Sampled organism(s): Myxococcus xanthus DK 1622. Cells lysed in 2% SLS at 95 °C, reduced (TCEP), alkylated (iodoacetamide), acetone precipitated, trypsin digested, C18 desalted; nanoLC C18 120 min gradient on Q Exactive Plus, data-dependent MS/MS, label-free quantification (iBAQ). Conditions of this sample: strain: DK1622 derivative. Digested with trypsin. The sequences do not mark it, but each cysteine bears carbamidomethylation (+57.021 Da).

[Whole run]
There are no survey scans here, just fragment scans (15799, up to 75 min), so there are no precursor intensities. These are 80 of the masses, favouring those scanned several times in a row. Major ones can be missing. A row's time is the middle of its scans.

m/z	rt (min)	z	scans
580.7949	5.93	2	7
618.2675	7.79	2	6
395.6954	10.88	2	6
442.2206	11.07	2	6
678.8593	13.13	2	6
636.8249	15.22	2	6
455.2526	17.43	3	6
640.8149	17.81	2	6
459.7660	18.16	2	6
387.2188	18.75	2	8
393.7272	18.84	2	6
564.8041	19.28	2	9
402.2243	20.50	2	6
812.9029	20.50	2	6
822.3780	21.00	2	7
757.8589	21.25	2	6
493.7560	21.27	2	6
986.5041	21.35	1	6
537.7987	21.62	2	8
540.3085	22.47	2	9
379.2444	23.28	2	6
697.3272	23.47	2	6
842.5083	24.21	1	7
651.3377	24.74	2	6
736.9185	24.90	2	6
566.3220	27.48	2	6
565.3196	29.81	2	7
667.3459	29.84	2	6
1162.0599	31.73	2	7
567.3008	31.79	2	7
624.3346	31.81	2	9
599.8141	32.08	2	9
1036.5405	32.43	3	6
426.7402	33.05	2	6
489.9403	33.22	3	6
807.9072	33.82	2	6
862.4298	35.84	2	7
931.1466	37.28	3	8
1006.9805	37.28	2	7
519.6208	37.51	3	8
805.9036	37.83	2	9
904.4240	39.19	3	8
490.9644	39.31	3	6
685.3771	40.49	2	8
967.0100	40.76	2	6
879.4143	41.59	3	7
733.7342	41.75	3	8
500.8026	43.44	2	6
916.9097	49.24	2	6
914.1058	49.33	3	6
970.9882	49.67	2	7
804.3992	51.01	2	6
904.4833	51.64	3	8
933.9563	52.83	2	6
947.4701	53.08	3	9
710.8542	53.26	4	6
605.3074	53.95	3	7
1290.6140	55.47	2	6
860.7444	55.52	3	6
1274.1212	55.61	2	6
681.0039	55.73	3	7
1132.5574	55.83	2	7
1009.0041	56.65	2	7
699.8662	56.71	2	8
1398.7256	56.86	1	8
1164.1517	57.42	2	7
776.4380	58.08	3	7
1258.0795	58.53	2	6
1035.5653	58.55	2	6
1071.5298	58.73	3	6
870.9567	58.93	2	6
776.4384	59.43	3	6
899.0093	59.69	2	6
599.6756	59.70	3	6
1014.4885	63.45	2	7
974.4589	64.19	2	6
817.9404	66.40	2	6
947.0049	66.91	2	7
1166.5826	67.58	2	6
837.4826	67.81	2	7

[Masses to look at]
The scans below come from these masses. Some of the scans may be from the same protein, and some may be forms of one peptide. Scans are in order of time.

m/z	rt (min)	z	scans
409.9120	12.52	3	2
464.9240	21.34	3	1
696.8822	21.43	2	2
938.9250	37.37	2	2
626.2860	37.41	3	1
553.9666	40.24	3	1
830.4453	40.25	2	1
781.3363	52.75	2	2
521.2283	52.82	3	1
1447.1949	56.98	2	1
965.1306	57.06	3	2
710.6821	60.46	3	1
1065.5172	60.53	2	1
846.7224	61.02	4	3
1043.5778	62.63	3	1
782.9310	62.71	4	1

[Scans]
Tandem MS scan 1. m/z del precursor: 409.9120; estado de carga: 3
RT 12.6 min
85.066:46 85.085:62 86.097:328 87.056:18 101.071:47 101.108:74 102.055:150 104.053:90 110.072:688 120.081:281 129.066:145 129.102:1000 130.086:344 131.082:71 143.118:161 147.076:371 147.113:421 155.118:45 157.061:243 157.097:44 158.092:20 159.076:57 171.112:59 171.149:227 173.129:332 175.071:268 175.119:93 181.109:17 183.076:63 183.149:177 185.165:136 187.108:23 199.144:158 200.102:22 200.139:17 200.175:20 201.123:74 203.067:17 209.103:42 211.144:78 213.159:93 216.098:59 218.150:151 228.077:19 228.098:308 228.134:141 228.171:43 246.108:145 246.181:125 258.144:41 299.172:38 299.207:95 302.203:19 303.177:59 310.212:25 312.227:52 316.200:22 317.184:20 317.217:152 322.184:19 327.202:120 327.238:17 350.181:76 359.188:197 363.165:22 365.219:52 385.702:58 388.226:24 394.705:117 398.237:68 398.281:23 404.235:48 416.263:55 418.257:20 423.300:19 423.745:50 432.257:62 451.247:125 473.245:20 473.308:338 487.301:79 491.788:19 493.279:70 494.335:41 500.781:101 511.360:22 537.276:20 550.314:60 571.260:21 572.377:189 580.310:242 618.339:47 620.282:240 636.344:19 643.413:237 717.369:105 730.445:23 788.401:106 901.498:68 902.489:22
First choice: KVVLAHSGAFAK
Chance of being right: 99%
Labelled peaks:
ion	m/z
immonium L/I	86.097
a1	101.108
immonium H	110.072
immonium F	120.081
y1-H2O	129.102
y1-NH3	130.086
y1	147.113
b3-H2O++	155.118
y2-H2O	200.139
a2	200.175
y2-NH3	201.123
b2-NH3	211.144
internal SGA	216.098
y2	218.150
b2	228.171
b3-NH3	310.212
internal VVL	312.227
b6-NH3++	316.200
b3	327.238
y7-H2O++	350.181
y7++	359.188
internal SGAF	363.165
y3	365.219
y8-H2O++	385.702
b8-NH3++	388.226
y8++	394.705
precursor-NH3+++	404.235
b4-NH3	423.300
b9-NH3++	423.745
b9++	432.257
y9++	451.247
y5	493.279
b5-NH3	494.335
y10++	500.781
b5	511.360
y11++	550.314
y6	580.310
y7	717.369
y8	788.401
y9	901.498

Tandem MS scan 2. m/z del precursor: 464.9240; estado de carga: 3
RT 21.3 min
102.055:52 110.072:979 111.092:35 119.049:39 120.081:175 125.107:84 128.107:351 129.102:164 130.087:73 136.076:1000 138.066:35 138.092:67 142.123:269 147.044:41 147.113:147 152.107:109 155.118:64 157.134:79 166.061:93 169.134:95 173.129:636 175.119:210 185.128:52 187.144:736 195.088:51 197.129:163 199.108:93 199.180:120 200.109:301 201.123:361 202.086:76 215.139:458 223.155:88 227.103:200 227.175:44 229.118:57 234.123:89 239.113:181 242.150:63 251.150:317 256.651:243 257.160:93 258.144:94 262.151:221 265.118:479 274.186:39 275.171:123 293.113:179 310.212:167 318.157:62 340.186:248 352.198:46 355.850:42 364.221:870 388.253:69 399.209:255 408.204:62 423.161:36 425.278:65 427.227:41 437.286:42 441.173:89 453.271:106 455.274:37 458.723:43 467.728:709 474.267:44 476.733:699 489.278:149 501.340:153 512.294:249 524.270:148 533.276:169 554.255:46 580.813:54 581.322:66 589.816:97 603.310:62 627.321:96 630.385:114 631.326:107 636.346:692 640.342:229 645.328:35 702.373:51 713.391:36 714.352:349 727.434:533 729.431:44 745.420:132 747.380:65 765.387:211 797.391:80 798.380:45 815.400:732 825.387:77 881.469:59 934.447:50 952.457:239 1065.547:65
First choice: LTLLHTSDIHSR
Chance of being right: 99%
Labelled peaks:
ion	m/z
immonium H	110.072
y1	175.119
a2	187.144
b2-H2O	197.129
internal LL-CO	199.180
y3++	200.109
internal DI-CO	201.123
b2	215.139
internal LH-CO	223.155
internal LL	227.175
internal DI	229.118
internal HT	239.113
internal LH	251.150
y4++	256.651
y2	262.151
b3-H2O	310.212
internal LHT	352.198
y9+++	355.850
y3	399.209
y7++	408.204
y11+++	427.227
internal HTSD	441.173
y8-H2O++	467.728
y8++	476.733
y4	512.294
y9-H2O++	524.270
y9++	533.276
y10-H2O++	580.813
y10++	589.816
y5	627.321
y11++	640.342
y6	714.352
y7-H2O	797.391
y7-NH3	798.380
y7	815.400
b8	881.469
y8-H2O	934.447
y8	952.457
y9	1065.547

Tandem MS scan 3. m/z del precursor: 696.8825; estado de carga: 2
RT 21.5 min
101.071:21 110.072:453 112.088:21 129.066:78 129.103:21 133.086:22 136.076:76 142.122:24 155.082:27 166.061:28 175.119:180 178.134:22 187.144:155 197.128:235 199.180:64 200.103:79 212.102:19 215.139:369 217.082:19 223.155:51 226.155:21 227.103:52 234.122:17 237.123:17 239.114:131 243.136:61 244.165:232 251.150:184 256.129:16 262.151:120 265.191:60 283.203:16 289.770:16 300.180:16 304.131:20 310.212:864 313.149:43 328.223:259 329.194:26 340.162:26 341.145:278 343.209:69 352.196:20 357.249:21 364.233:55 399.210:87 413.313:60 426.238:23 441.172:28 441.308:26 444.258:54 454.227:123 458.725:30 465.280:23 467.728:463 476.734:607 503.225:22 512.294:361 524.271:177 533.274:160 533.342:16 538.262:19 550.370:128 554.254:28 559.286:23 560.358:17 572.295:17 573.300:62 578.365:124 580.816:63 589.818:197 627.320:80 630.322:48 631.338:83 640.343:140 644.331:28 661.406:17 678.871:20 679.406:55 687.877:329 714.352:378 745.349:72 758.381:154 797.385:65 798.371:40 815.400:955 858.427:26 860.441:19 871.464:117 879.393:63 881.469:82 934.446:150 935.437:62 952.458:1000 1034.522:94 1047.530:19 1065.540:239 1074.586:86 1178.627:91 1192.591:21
The same neutral mass as scan 2, at another charge and at about the same time. Recurring here: scan 2's y6, y7, y8, y8++, y9, y9++, y10++ and y11++.
First choice: LTLLHTSDIHSR
Chance of being right: 99%
Labelled peaks:
ion	m/z
immonium H	110.072
immonium R-NH3	112.088
y1	175.119
a2	187.144
b2-H2O	197.128
b2	215.139
internal LH-CO	223.155
internal HT	239.114
internal LH	251.150
y2	262.151
b3-H2O	310.212
b3	328.223
internal LHT	352.196
internal LLH	364.233
y3	399.210
a4	413.313
internal HTSD	441.172
b4	441.308
internal TLLH	465.280
y8-H2O++	467.728
y8++	476.734
y4	512.294
y9-H2O++	524.271
y9++	533.274
a5	550.370
b5-H2O	560.358
b5	578.365
y10-H2O++	580.816
y10++	589.818
y5	627.320
y11-H2O++	631.338
y11++	640.343
b6-H2O	661.406
precursor-H2O++	687.877
y6	714.352
y7-H2O	797.385
y7-NH3	798.371
y7	815.400
b8	881.469
y8-H2O	934.446
y8-NH3	935.437
y8	952.458
y9-H2O	1047.530
y9	1065.540
y10	1178.627

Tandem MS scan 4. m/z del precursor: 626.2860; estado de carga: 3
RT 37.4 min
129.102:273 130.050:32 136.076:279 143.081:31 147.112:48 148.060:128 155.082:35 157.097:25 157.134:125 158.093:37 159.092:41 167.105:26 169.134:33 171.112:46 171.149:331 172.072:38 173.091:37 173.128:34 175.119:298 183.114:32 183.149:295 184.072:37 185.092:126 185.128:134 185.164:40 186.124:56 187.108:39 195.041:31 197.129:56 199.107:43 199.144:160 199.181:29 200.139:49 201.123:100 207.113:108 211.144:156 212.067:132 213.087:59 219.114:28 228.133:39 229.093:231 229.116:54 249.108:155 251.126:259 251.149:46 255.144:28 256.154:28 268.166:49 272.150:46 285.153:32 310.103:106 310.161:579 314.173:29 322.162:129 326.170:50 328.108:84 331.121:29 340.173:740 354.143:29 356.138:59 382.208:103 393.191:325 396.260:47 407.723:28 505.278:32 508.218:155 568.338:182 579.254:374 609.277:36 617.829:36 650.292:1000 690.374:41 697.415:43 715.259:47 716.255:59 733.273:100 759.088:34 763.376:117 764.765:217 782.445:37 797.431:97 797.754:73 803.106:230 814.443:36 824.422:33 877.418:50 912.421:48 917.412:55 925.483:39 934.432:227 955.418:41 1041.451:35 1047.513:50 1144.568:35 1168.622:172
First choice: NNSTGGDSPLGNIAADSMR
Chance of being right: 99%
Labelled peaks:
ion	m/z
y1-NH3	158.093
y1	175.119
b2-NH3	212.067
b2	229.093
internal PLG	268.166
internal LGN	285.153
internal PLGN	382.208
y3	393.191
y4	508.218
y5	579.254
y6	650.292
b8-H2O	715.259
b8	733.273
y7	763.376
y8	877.418
y9-NH3	917.412
y9	934.432
y10	1047.513
y11	1144.568

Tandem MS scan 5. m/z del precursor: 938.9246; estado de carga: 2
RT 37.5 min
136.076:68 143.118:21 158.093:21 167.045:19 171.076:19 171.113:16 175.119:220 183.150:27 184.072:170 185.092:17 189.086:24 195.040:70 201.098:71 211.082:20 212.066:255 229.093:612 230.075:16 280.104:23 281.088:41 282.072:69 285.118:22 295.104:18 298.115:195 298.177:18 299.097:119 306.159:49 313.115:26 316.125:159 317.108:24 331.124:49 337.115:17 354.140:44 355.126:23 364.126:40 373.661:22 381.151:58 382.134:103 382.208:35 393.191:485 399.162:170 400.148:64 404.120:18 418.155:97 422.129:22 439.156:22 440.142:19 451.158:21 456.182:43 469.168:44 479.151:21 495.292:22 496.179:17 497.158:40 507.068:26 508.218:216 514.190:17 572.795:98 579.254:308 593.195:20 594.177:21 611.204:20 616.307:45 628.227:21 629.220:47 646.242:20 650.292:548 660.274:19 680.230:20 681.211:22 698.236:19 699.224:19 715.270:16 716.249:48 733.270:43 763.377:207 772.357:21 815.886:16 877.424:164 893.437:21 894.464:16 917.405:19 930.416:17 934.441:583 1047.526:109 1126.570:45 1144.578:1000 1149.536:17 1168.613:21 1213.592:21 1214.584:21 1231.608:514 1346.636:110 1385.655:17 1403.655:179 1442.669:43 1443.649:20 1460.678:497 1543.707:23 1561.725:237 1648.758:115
Same neutral mass as scan 4, in a different charge state and at about the same time. The peaks in common include that scan's y4, y5, y6, y7, y8, y9, y10 and y11.
First choice: NNSTGGDSPLGNIAADSMR
Chance of being right: 99%
Labelled peaks:
ion	m/z
internal LG-CO	143.118
y1-NH3	158.093
internal ST-H2O	171.076
internal LG	171.113
y1	175.119
internal SP	185.092
internal ST	189.086
a2	201.098
b2-H2O	211.082
b2-NH3	212.066
b2	229.093
internal GGD	230.075
b3-H2O	298.115
internal SPL	298.177
b3-NH3	299.097
y2	306.159
b3	316.125
internal GGDS	317.108
internal TGGD	331.124
internal PLGN	382.208
y3	393.191
b4-H2O	399.162
b4-NH3	400.148
b5-H2O	456.182
internal PLGNI	495.292
y4	508.218
b6-NH3	514.190
y11++	572.795
y5	579.254
y12++	616.307
b7-H2O	628.227
b7-NH3	629.220
b7	646.242
y6	650.292
b8-H2O	715.270
b8-NH3	716.249
b8	733.270
y7	763.377
y16-H2O++	772.357
y8	877.424
precursor-NH3++	930.416
y9	934.441
y10	1047.526
y11-H2O	1126.570
y11	1144.578
y12-H2O	1213.592
y12-NH3	1214.584
y12	1231.608
y13	1346.636
y14-H2O	1385.655
y14	1403.655
y15-H2O	1442.669
y15-NH3	1443.649
y15	1460.678
y16-H2O	1543.707
y16	1561.725
y17	1648.758

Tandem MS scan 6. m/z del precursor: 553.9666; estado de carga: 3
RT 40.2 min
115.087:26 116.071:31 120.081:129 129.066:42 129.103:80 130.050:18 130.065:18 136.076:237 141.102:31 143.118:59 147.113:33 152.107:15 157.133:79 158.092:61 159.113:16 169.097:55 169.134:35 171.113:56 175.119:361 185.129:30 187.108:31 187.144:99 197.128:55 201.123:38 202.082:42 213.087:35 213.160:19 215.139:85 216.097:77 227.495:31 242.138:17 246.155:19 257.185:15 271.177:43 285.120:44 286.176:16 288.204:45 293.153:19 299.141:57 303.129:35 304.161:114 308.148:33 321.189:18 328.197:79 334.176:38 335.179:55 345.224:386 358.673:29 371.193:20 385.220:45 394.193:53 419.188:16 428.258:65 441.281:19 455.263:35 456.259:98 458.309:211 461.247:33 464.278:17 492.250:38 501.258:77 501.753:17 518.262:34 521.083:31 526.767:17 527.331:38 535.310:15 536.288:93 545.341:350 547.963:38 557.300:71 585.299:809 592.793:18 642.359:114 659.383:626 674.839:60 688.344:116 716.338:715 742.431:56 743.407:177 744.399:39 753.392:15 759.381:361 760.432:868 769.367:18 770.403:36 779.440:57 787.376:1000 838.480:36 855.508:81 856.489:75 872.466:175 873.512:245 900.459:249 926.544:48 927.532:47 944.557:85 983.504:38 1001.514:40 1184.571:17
First choice: RVEAEMALTNSLGIR
Chance of being right: 99%
Labelled peaks:
ion	m/z
b2-NH3++	120.081
internal LG-CO	143.118
internal AL-CO	157.133
y1-NH3	158.092
internal LG	171.113
y1	175.119
internal AL	185.129
internal LT-CO	187.144
internal LT-H2O	197.128
internal SL	201.123
internal NS	202.082
internal LT	215.139
internal TN	216.097
y2-NH3	271.177
internal TNS-H2O	285.120
internal ALT	286.176
y2	288.204
b5++	293.153
internal TNS	303.129
y6-H2O++	321.189
y3-NH3	328.197
y3	345.224
b6++	358.673
b3	385.220
b7++	394.193
y8-H2O++	428.258
y4-NH3	441.281
b4	456.259
y4	458.309
b9-H2O++	492.250
b9++	501.258
y5-H2O	527.331
y5	545.341
precursor-H2O+++	547.963
a5	557.300
b5	585.299
b11-H2O++	592.793
y6-NH3	642.359
y6	659.383
a6	688.344
b6	716.338
y7-NH3	743.407
a7	759.381
y7	760.432
b7-H2O	769.367
b7	787.376
y8-H2O	855.508
y8-NH3	856.489
a8	872.466
y8	873.512
b8	900.459
y9-H2O	926.544
y9-NH3	927.532
y9	944.557
b9-H2O	983.504
b9	1001.514
b11-H2O	1184.571

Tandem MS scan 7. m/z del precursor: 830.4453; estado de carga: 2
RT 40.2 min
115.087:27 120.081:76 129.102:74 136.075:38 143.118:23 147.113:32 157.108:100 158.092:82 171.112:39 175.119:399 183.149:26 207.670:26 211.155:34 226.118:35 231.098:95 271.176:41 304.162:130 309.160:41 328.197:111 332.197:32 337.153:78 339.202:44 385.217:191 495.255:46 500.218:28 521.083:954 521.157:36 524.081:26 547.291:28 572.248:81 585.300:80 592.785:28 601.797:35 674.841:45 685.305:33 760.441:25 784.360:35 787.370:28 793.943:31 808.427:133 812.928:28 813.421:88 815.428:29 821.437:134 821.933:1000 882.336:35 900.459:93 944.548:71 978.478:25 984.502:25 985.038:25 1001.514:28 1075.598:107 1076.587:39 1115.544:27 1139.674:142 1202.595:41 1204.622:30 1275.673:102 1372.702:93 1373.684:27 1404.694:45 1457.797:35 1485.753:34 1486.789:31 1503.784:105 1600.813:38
Same neutral mass as scan 6, in a different charge state and at about the same time. The peaks in common include scan 6's b3, b5, b7, b8, b9, y1, y7 and y9.
First choice: RVEAEMALTNSLGIR
Chance of being right: 99%
Labelled peaks:
ion	m/z
internal LG-CO	143.118
y1-H2O	157.108
y1-NH3	158.092
internal LG	171.112
y1	175.119
y2-NH3	271.176
y3-NH3	328.197
b3	385.217
b5	585.300
b11-H2O++	592.785
b11++	601.797
y7	760.441
b7	787.370
precursor-H2O++	821.437
precursor-NH3++	821.933
b8	900.459
y9	944.548
b9	1001.514
y10	1075.598
b10	1115.544
b11	1202.595
y11	1204.622
y12	1275.673
b13	1372.702
y13	1404.694
b14	1485.753
y14	1503.784

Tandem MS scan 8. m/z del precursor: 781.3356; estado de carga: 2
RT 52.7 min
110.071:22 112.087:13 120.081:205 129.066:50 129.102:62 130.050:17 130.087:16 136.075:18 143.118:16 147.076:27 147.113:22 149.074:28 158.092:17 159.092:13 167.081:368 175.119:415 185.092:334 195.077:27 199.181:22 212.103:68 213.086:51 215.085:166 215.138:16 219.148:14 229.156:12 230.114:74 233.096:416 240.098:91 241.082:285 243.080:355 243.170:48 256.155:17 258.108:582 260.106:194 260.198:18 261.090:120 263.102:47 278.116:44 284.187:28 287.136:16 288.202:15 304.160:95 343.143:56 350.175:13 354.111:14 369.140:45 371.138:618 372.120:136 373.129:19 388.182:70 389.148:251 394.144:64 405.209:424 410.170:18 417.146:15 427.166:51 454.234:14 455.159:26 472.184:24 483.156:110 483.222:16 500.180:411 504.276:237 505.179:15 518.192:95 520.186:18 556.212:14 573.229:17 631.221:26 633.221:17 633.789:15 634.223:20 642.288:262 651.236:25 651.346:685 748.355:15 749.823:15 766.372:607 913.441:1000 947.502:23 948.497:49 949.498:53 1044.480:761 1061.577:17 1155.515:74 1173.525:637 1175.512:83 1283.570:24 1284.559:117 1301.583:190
First choice: EMQEMFDFVTER
Chance of being right: 99%
Labelled peaks:
ion	m/z
immonium R-NH3	112.087
immonium F	120.081
y1-NH3	158.092
y1	175.119
internal QE-CO	230.114
a2	233.096
internal QE-H2O	240.098
b2-H2O	243.080
internal QE	258.108
internal MQ	260.106
b2	261.090
internal FD	263.102
y2-NH3	287.136
y2	304.160
b3-H2O	371.138
b3-NH3	372.120
y3-NH3	388.182
b3	389.148
internal MFD	394.144
y3	405.209
internal FDF	410.170
b4-H2O	500.180
y4	504.276
b4	518.192
internal MQEM	520.186
b5-H2O	631.221
y10-H2O++	642.288
y5	651.346
y6-H2O	748.355
y6	766.372
y7	913.441
y8	1044.480
y9-H2O	1155.515
y9	1173.525
y10-H2O	1283.570
y10-NH3	1284.559
y10	1301.583

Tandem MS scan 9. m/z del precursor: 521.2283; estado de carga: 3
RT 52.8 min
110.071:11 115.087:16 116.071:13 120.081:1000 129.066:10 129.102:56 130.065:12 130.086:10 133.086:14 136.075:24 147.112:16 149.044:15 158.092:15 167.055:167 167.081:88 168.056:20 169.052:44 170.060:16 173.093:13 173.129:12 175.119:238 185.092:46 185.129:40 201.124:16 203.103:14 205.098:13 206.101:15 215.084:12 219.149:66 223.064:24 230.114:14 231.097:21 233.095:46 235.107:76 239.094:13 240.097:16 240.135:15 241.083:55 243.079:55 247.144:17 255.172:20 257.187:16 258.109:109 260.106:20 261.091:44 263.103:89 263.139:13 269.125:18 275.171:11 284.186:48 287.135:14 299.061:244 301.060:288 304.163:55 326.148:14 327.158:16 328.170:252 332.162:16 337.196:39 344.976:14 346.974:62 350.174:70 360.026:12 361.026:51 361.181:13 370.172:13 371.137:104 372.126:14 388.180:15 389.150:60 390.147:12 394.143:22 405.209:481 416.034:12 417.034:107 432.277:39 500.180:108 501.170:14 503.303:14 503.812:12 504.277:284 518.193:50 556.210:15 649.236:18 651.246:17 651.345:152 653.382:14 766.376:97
Same neutral mass as scan 8, at another charge and at about the same time. Recurring here: scan 8's b3, b4, y1, y2, y3, y4, y5 and y6.
First choice: EMQEMFDFVTER
Chance of being right: 99%
Labelled peaks:
ion	m/z
immonium F	120.081
y1-NH3	158.092
internal VT-CO	173.129
y1	175.119
internal VT	201.124
internal TE-CO	203.103
internal FV-CO	219.149
internal QE-CO	230.114
internal TE	231.097
a2	233.095
internal FD-CO	235.107
internal QE-H2O	240.097
b2-H2O	243.079
internal FV	247.144
internal QE	258.109
internal MQ	260.106
b2	261.091
internal FD	263.103
y2-NH3	287.135
y2	304.163
b3-H2O	371.137
b3-NH3	372.126
y3-NH3	388.180
b3	389.150
internal MFD	394.143
y3	405.209
b4-H2O	500.180
b4-NH3	501.170
y4	504.277
b4	518.193
b5	649.236
y5	651.345
y6	766.376

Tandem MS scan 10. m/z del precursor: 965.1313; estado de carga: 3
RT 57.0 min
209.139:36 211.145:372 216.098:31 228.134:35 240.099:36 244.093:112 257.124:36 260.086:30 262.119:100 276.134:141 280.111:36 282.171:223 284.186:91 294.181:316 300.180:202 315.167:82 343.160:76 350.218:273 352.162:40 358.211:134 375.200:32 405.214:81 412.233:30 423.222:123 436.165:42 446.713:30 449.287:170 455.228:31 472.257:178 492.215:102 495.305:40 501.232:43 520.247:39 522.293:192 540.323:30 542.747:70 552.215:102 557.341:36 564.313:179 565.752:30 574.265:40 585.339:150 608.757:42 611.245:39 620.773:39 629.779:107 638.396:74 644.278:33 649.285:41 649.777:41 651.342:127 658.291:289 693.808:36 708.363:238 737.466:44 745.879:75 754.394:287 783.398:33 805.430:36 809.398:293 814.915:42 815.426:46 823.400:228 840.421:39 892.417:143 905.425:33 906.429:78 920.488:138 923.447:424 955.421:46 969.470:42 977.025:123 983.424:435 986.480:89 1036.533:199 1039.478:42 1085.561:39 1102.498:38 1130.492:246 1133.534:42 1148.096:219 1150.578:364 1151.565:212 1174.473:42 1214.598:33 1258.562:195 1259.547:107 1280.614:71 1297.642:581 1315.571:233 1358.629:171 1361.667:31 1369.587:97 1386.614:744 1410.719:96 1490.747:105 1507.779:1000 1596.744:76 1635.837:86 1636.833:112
First choice: VLHVDSGDCFQGAPIFNLNTGEVEFK
Chance of being right: 99%
Labelled peaks:
ion	m/z
internal PI	211.145
internal NT	216.098
internal NL	228.134
internal QGA	257.124
internal DSG	260.086
internal FN	262.119
internal FQ	276.134
y2	294.181
b3	350.218
internal HVD	352.162
internal PIF	358.211
internal IFN	375.200
y3-H2O	405.214
y3	423.222
internal CFQ	436.165
b4	449.287
internal PIFN	472.257
b9++	492.215
y4	522.293
b5	564.313
b10++	565.752
internal PIFNL	585.339
b11-H2O++	620.773
b11++	629.779
b12-H2O++	649.285
b12-NH3++	649.777
b6	651.342
b12++	658.291
b13++	693.808
b7	708.363
y13-NH3++	745.879
y13++	754.394
y7	809.398
b8	823.400
y8-NH3	906.429
y8	923.447
b9	983.424
y9	1036.533
a10	1102.498
b10	1130.492
y10-NH3	1133.534
y10	1150.578
b11	1258.562
y11-NH3	1280.614
y11	1297.642
b12	1315.571
b13-NH3	1369.587
b13	1386.614
y12	1410.719
y13-NH3	1490.747
y13	1507.779
b15	1596.744
y15	1635.837
y15 M+1	1636.833

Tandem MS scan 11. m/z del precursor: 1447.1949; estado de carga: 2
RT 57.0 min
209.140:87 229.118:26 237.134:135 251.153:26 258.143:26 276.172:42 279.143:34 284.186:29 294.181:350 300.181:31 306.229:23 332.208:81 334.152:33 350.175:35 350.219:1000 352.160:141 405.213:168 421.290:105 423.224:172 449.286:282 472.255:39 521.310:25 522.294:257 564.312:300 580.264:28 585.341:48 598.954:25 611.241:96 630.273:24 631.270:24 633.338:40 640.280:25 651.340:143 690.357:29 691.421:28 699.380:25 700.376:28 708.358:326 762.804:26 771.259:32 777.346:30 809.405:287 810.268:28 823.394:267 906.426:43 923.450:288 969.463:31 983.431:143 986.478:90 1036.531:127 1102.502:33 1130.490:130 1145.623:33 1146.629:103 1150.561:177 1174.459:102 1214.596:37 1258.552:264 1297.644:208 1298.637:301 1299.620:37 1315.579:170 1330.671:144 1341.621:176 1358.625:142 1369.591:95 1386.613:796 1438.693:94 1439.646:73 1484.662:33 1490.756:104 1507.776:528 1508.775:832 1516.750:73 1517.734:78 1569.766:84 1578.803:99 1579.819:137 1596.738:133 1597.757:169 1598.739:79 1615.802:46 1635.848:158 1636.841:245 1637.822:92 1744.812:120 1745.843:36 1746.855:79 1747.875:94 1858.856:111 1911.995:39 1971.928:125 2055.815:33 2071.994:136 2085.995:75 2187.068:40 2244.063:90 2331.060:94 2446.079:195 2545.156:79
Same neutral mass as scan 10, at another charge and at about the same time. The peaks in common include scan 10's y4, y7, y8, y9, y10, y11, y13 and y15.
First choice: VLHVDSGDCFQGAPIFNLNTGEVEFK
Chance of being right: 99%
Labelled peaks:
ion	m/z
internal HV-CO	209.140
internal EV	229.118
internal HV	237.134
internal LH	251.153
y2-H2O	276.172
y2	294.181
b3-H2O	332.208
b3	350.219
internal HVD	352.160
y3-H2O	405.213
a4	421.290
y3	423.224
b4	449.286
internal PIFN	472.255
y4	522.294
b5	564.312
internal PIFNL	585.341
b6-H2O	633.338
b6	651.340
b7-H2O	690.357
internal PIFNLN	699.380
b7	708.358
y7	809.405
b8	823.394
y8-NH3	906.426
y8	923.450
b9	983.431
y9	1036.531
a10	1102.502
b10	1130.490
y10	1150.561
b11	1258.552
y11	1297.644
y11 M+1	1298.637
b12	1315.579
a13	1358.625
b13-NH3	1369.591
b13	1386.613
precursor-NH3++	1438.693
y13-NH3	1490.756
y13	1507.776
y13 M+1	1508.775
y14	1578.803
y14 M+1	1579.819
b15	1596.738
y15	1635.848
y15 M+1	1636.841
y16-NH3	1746.855

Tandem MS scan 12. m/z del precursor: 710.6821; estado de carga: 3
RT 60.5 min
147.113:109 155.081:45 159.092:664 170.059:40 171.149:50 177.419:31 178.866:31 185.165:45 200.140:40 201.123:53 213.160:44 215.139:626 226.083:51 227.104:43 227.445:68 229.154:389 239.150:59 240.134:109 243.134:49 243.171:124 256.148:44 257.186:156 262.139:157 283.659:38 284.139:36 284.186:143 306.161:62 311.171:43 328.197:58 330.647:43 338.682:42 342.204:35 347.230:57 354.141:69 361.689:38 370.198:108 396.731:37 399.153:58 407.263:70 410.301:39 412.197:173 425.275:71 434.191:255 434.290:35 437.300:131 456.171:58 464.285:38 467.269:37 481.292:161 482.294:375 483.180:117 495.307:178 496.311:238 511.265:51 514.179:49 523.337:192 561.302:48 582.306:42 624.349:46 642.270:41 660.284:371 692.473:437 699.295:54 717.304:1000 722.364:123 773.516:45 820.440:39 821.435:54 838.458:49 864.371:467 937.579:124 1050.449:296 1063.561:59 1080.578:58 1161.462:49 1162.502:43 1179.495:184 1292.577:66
First choice: QKAPWQVLEWFGPEGDDK
Chance of being right: 99%
Labelled peaks:
ion	m/z
y1	147.113
internal GP	155.081
immonium W	159.092
internal VL-CO	185.165
internal KA	200.140
internal VL	213.160
internal LE-CO	215.139
internal PE	227.104
b2-H2O	239.150
b2-NH3	240.134
internal LE	243.134
y2	262.139
internal PW	284.139
b3-NH3	311.171
b3	328.197
y6++	330.647
internal VLE	342.204
b6-NH3++	361.689
b6++	370.198
internal PEGD	399.153
internal PWQ	412.197
y4	434.191
b8-H2O++	467.269
internal PWQV	511.265
internal PEGDD	514.179
internal PWQVL	624.349
y6-H2O	642.270
y6	660.284
y7-H2O	699.295
y7	717.304
b6-NH3	722.364
b7-H2O	820.440
b7-NH3	821.435
b7	838.458
y8	864.371
y9	1050.449
b9-NH3	1063.561
b9	1080.578
y10	1179.495
y11	1292.577

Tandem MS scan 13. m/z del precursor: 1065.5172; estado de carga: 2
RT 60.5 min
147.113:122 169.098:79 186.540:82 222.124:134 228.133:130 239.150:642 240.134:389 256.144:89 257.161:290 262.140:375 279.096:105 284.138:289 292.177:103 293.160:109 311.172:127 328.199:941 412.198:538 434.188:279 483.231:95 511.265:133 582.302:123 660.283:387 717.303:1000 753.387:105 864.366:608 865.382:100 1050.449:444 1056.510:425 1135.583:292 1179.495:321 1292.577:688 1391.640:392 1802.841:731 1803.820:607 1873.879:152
Same neutral mass as scan 12, in a different charge state and at about the same time. Recurring here: that scan's y2, y4, y6, y7, y8, y9, y10 and y11.
First choice: QKAPWQVLEWFGPEGDDK
Chance of being right: 99%
Labelled peaks:
ion	m/z
y1	147.113
internal AP	169.098
internal QV	228.133
b2-H2O	239.150
b2-NH3	240.134
internal PW-CO	256.144
b2	257.161
y2	262.140
internal PW	284.138
b3-NH3	311.172
b3	328.199
internal PWQ	412.198
y4	434.188
internal PWQV	511.265
y6	660.283
y7	717.303
y8	864.366
y9	1050.449
precursor-H2O++	1056.510
y10	1179.495
y11	1292.577
y12	1391.640
y15	1802.841
y16	1873.879

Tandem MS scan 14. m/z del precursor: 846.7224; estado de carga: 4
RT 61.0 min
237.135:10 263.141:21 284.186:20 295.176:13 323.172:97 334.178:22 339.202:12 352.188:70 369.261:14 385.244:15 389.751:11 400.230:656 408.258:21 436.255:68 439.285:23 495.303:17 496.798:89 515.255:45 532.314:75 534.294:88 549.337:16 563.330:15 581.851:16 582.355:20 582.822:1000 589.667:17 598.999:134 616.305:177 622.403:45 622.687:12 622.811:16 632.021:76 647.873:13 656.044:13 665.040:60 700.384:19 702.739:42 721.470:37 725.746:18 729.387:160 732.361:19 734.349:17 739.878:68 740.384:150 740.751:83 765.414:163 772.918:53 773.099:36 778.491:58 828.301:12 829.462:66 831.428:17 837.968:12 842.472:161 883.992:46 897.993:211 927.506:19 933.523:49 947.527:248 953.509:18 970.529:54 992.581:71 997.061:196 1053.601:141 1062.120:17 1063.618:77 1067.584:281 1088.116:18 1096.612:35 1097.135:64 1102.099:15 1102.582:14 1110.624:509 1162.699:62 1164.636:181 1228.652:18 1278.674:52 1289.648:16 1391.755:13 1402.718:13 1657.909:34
First choice: VRIPGVVGVDAVMGGHLHVVLNPPQLLTDPAGR
Chance of being right: 99%
Labelled peaks:
ion	m/z
internal HV	237.135
internal PPQ	323.172
internal PQL	339.202
b3	369.261
b8++	389.751
y4	400.230
internal PPQL	436.255
b9++	439.285
b10++	496.798
y5	515.255
b11++	532.314
y10++	534.294
internal PPQLL	549.337
b12++	581.851
b12++ M+1	582.355
y11++	582.822
b18+++	598.999
y6	616.305
b6	622.403
b19+++	632.021
b20+++	665.040
b21+++	702.739
b7	721.470
y7	729.387
b22+++	740.751
b16++	772.918
b23+++	773.099
b8	778.491
b17++	829.462
y8	842.472
b18++	897.993
b19++	947.527
y9-NH3	953.509
y9	970.529
b10	992.581
b20++	997.061
b21++	1053.601
b11	1063.618
y10	1067.584
b22-NH3++	1102.099
y21-H2O++	1102.582
b22++	1110.624
b12	1162.699
y11	1164.636
y12	1278.674
y13	1391.755
b17	1657.909

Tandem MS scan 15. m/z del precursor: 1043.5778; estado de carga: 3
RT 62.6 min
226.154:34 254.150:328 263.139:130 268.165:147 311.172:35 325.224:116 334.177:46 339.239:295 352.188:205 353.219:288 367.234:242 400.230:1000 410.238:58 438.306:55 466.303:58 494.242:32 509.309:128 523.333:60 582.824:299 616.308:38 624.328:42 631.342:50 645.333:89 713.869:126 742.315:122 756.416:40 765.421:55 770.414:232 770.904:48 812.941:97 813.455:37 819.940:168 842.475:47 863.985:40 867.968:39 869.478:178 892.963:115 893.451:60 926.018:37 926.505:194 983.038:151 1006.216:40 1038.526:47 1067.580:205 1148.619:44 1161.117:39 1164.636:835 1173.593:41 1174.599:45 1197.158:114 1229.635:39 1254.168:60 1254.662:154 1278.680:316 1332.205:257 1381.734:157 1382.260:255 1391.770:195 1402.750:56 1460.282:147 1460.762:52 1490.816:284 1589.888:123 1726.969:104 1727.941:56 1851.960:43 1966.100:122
Compared with scan 14, this peptide measures about 255.15 Da lighter. Recurring here: that scan's y4, y6, y8, y10, y11, y11++, y12 and y13. Moved by the same mass, divided by the ion's charge: scan 14's b8 to 523.333 (b6 here), b16++ to 645.333 (b14++ here), b17 to 1402.750 (b15 here), b18++ to 770.414 (b16++ here), b19++ to 819.940 (b17++ here).
First choice: IPGVVGVDAVMGGHLHVVLNPPQLLTDPAGR
Chance of being right: 90%
Labelled peaks:
ion	m/z
internal PGV	254.150
b3	268.165
a4	339.239
internal PGVV	353.219
b4	367.234
y4	400.230
internal PGVVG	410.238
a5	438.306
b5	466.303
internal PGVVGV	509.309
b6	523.333
y11++	582.824
y6	616.308
y12-NH3++	631.342
b14++	645.333
b16++	770.414
b17++	819.940
y8	842.475
y16++	863.985
b18++	869.478
b19++	926.018
b20++	983.038
y10	1067.580
y22++	1161.117
y11	1164.636
y24++	1254.168
y24++ M+1	1254.662
y12	1278.680
y26++	1332.205
y27++	1381.734
y13	1391.770
b15	1402.750
y14	1490.816
y15	1589.888
y16	1726.969

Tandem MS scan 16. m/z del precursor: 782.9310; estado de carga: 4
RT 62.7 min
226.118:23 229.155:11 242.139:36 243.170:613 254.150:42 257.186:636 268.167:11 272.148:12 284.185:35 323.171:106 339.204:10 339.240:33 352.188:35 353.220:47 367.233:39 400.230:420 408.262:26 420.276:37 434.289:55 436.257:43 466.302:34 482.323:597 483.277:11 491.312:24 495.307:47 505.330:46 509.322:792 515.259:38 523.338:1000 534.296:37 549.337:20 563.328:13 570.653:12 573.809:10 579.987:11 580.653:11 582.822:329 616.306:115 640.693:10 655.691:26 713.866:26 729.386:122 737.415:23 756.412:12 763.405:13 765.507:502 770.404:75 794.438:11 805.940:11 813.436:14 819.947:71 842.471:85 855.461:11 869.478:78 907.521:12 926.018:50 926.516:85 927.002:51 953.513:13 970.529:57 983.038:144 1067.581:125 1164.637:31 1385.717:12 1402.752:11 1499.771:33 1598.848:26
The same neutral mass as scan 15, in a different charge state and at about the same time. Recurring here: scan 15's b19++, b20++, y4, y6, y8, y10, y11 and y11++.
First choice: IPGVVGVDAVMGGHLHVVLNPPQLLTDPAGR
Chance of being right: 99%
Labelled peaks:
ion	m/z
internal PAG	226.118
internal PGV	254.150
b3	268.167
internal PPQ	323.171
internal PQL	339.204
a4	339.240
internal PGVV	353.220
b4	367.233
y4	400.230
internal PPQL	436.257
b5	466.302
y5	515.259
y10++	534.296
internal PPQLL	549.337
b18+++	579.987
y11++	582.822
y6	616.306
b20+++	655.691
y7	729.386
b8	737.415
b16++	770.404
b17++	819.947
y8	842.471
y16-NH3++	855.461
b18++	869.478
b10	907.521
b19++	926.018
b19++ M+1	926.516
y9-NH3	953.513
y9	970.529
b20++	983.038
y10	1067.581
y11	1164.637
b15	1402.752

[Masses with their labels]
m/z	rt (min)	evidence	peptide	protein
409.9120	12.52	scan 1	KVVLAHSGAFAK	5'-nucleotidase family protein (Q1D8Z3)
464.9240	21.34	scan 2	LTLLHTSDIHSR	5'-nucleotidase family protein (Q1D8Z3)
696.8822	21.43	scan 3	LTLLHTSDIHSR	5'-nucleotidase family protein (Q1D8Z3)
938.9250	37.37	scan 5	NNSTGGDSPLGNIAADSMR	5'-nucleotidase family protein (Q1D8Z3)
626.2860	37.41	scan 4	NNSTGGDSPLGNIAADSMR	5'-nucleotidase family protein (Q1D8Z3)
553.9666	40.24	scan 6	RVEAEMALTNSLGIR	5'-nucleotidase family protein (Q1D8Z3)
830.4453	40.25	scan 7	RVEAEMALTNSLGIR	5'-nucleotidase family protein (Q1D8Z3)
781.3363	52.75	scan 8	EMQEMFDFVTER	5'-nucleotidase family protein (Q1D8Z3)
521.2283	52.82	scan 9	EMQEMFDFVTER	5'-nucleotidase family protein (Q1D8Z3)
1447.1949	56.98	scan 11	VLHVDSGDCFQGAPIFNLNTGEVEFK	5'-nucleotidase family protein (Q1D8Z3)
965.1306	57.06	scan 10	VLHVDSGDCFQGAPIFNLNTGEVEFK	5'-nucleotidase family protein (Q1D8Z3)
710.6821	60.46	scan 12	QKAPWQVLEWFGPEGDDK	5'-nucleotidase family protein (Q1D8Z3)
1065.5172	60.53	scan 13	QKAPWQVLEWFGPEGDDK	5'-nucleotidase family protein (Q1D8Z3)
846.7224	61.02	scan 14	VRIPGVVGVDAVMGGHLHVVLNPPQLLTDPAGR	5'-nucleotidase family protein (Q1D8Z3)
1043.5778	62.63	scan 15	IPGVVGVDAVMGGHLHVVLNPPQLLTDPAGR	5'-nucleotidase family protein (Q1D8Z3)
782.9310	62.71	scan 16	IPGVVGVDAVMGGHLHVVLNPPQLLTDPAGR	5'-nucleotidase family protein (Q1D8Z3)

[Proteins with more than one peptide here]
- Scans 1, 2, 3, 4, 5, 6, 7, 8, 9, 10, 11, 12, 13, 14, 15 and 16: 9 peptides of 5'-nucleotidase family protein (MXAN_2661, Q1D8Z3). These scans cover residues 35-46, 90-115, 266-283, 288-332, 443-461, 465-479 and 511-522 of its 794 residues.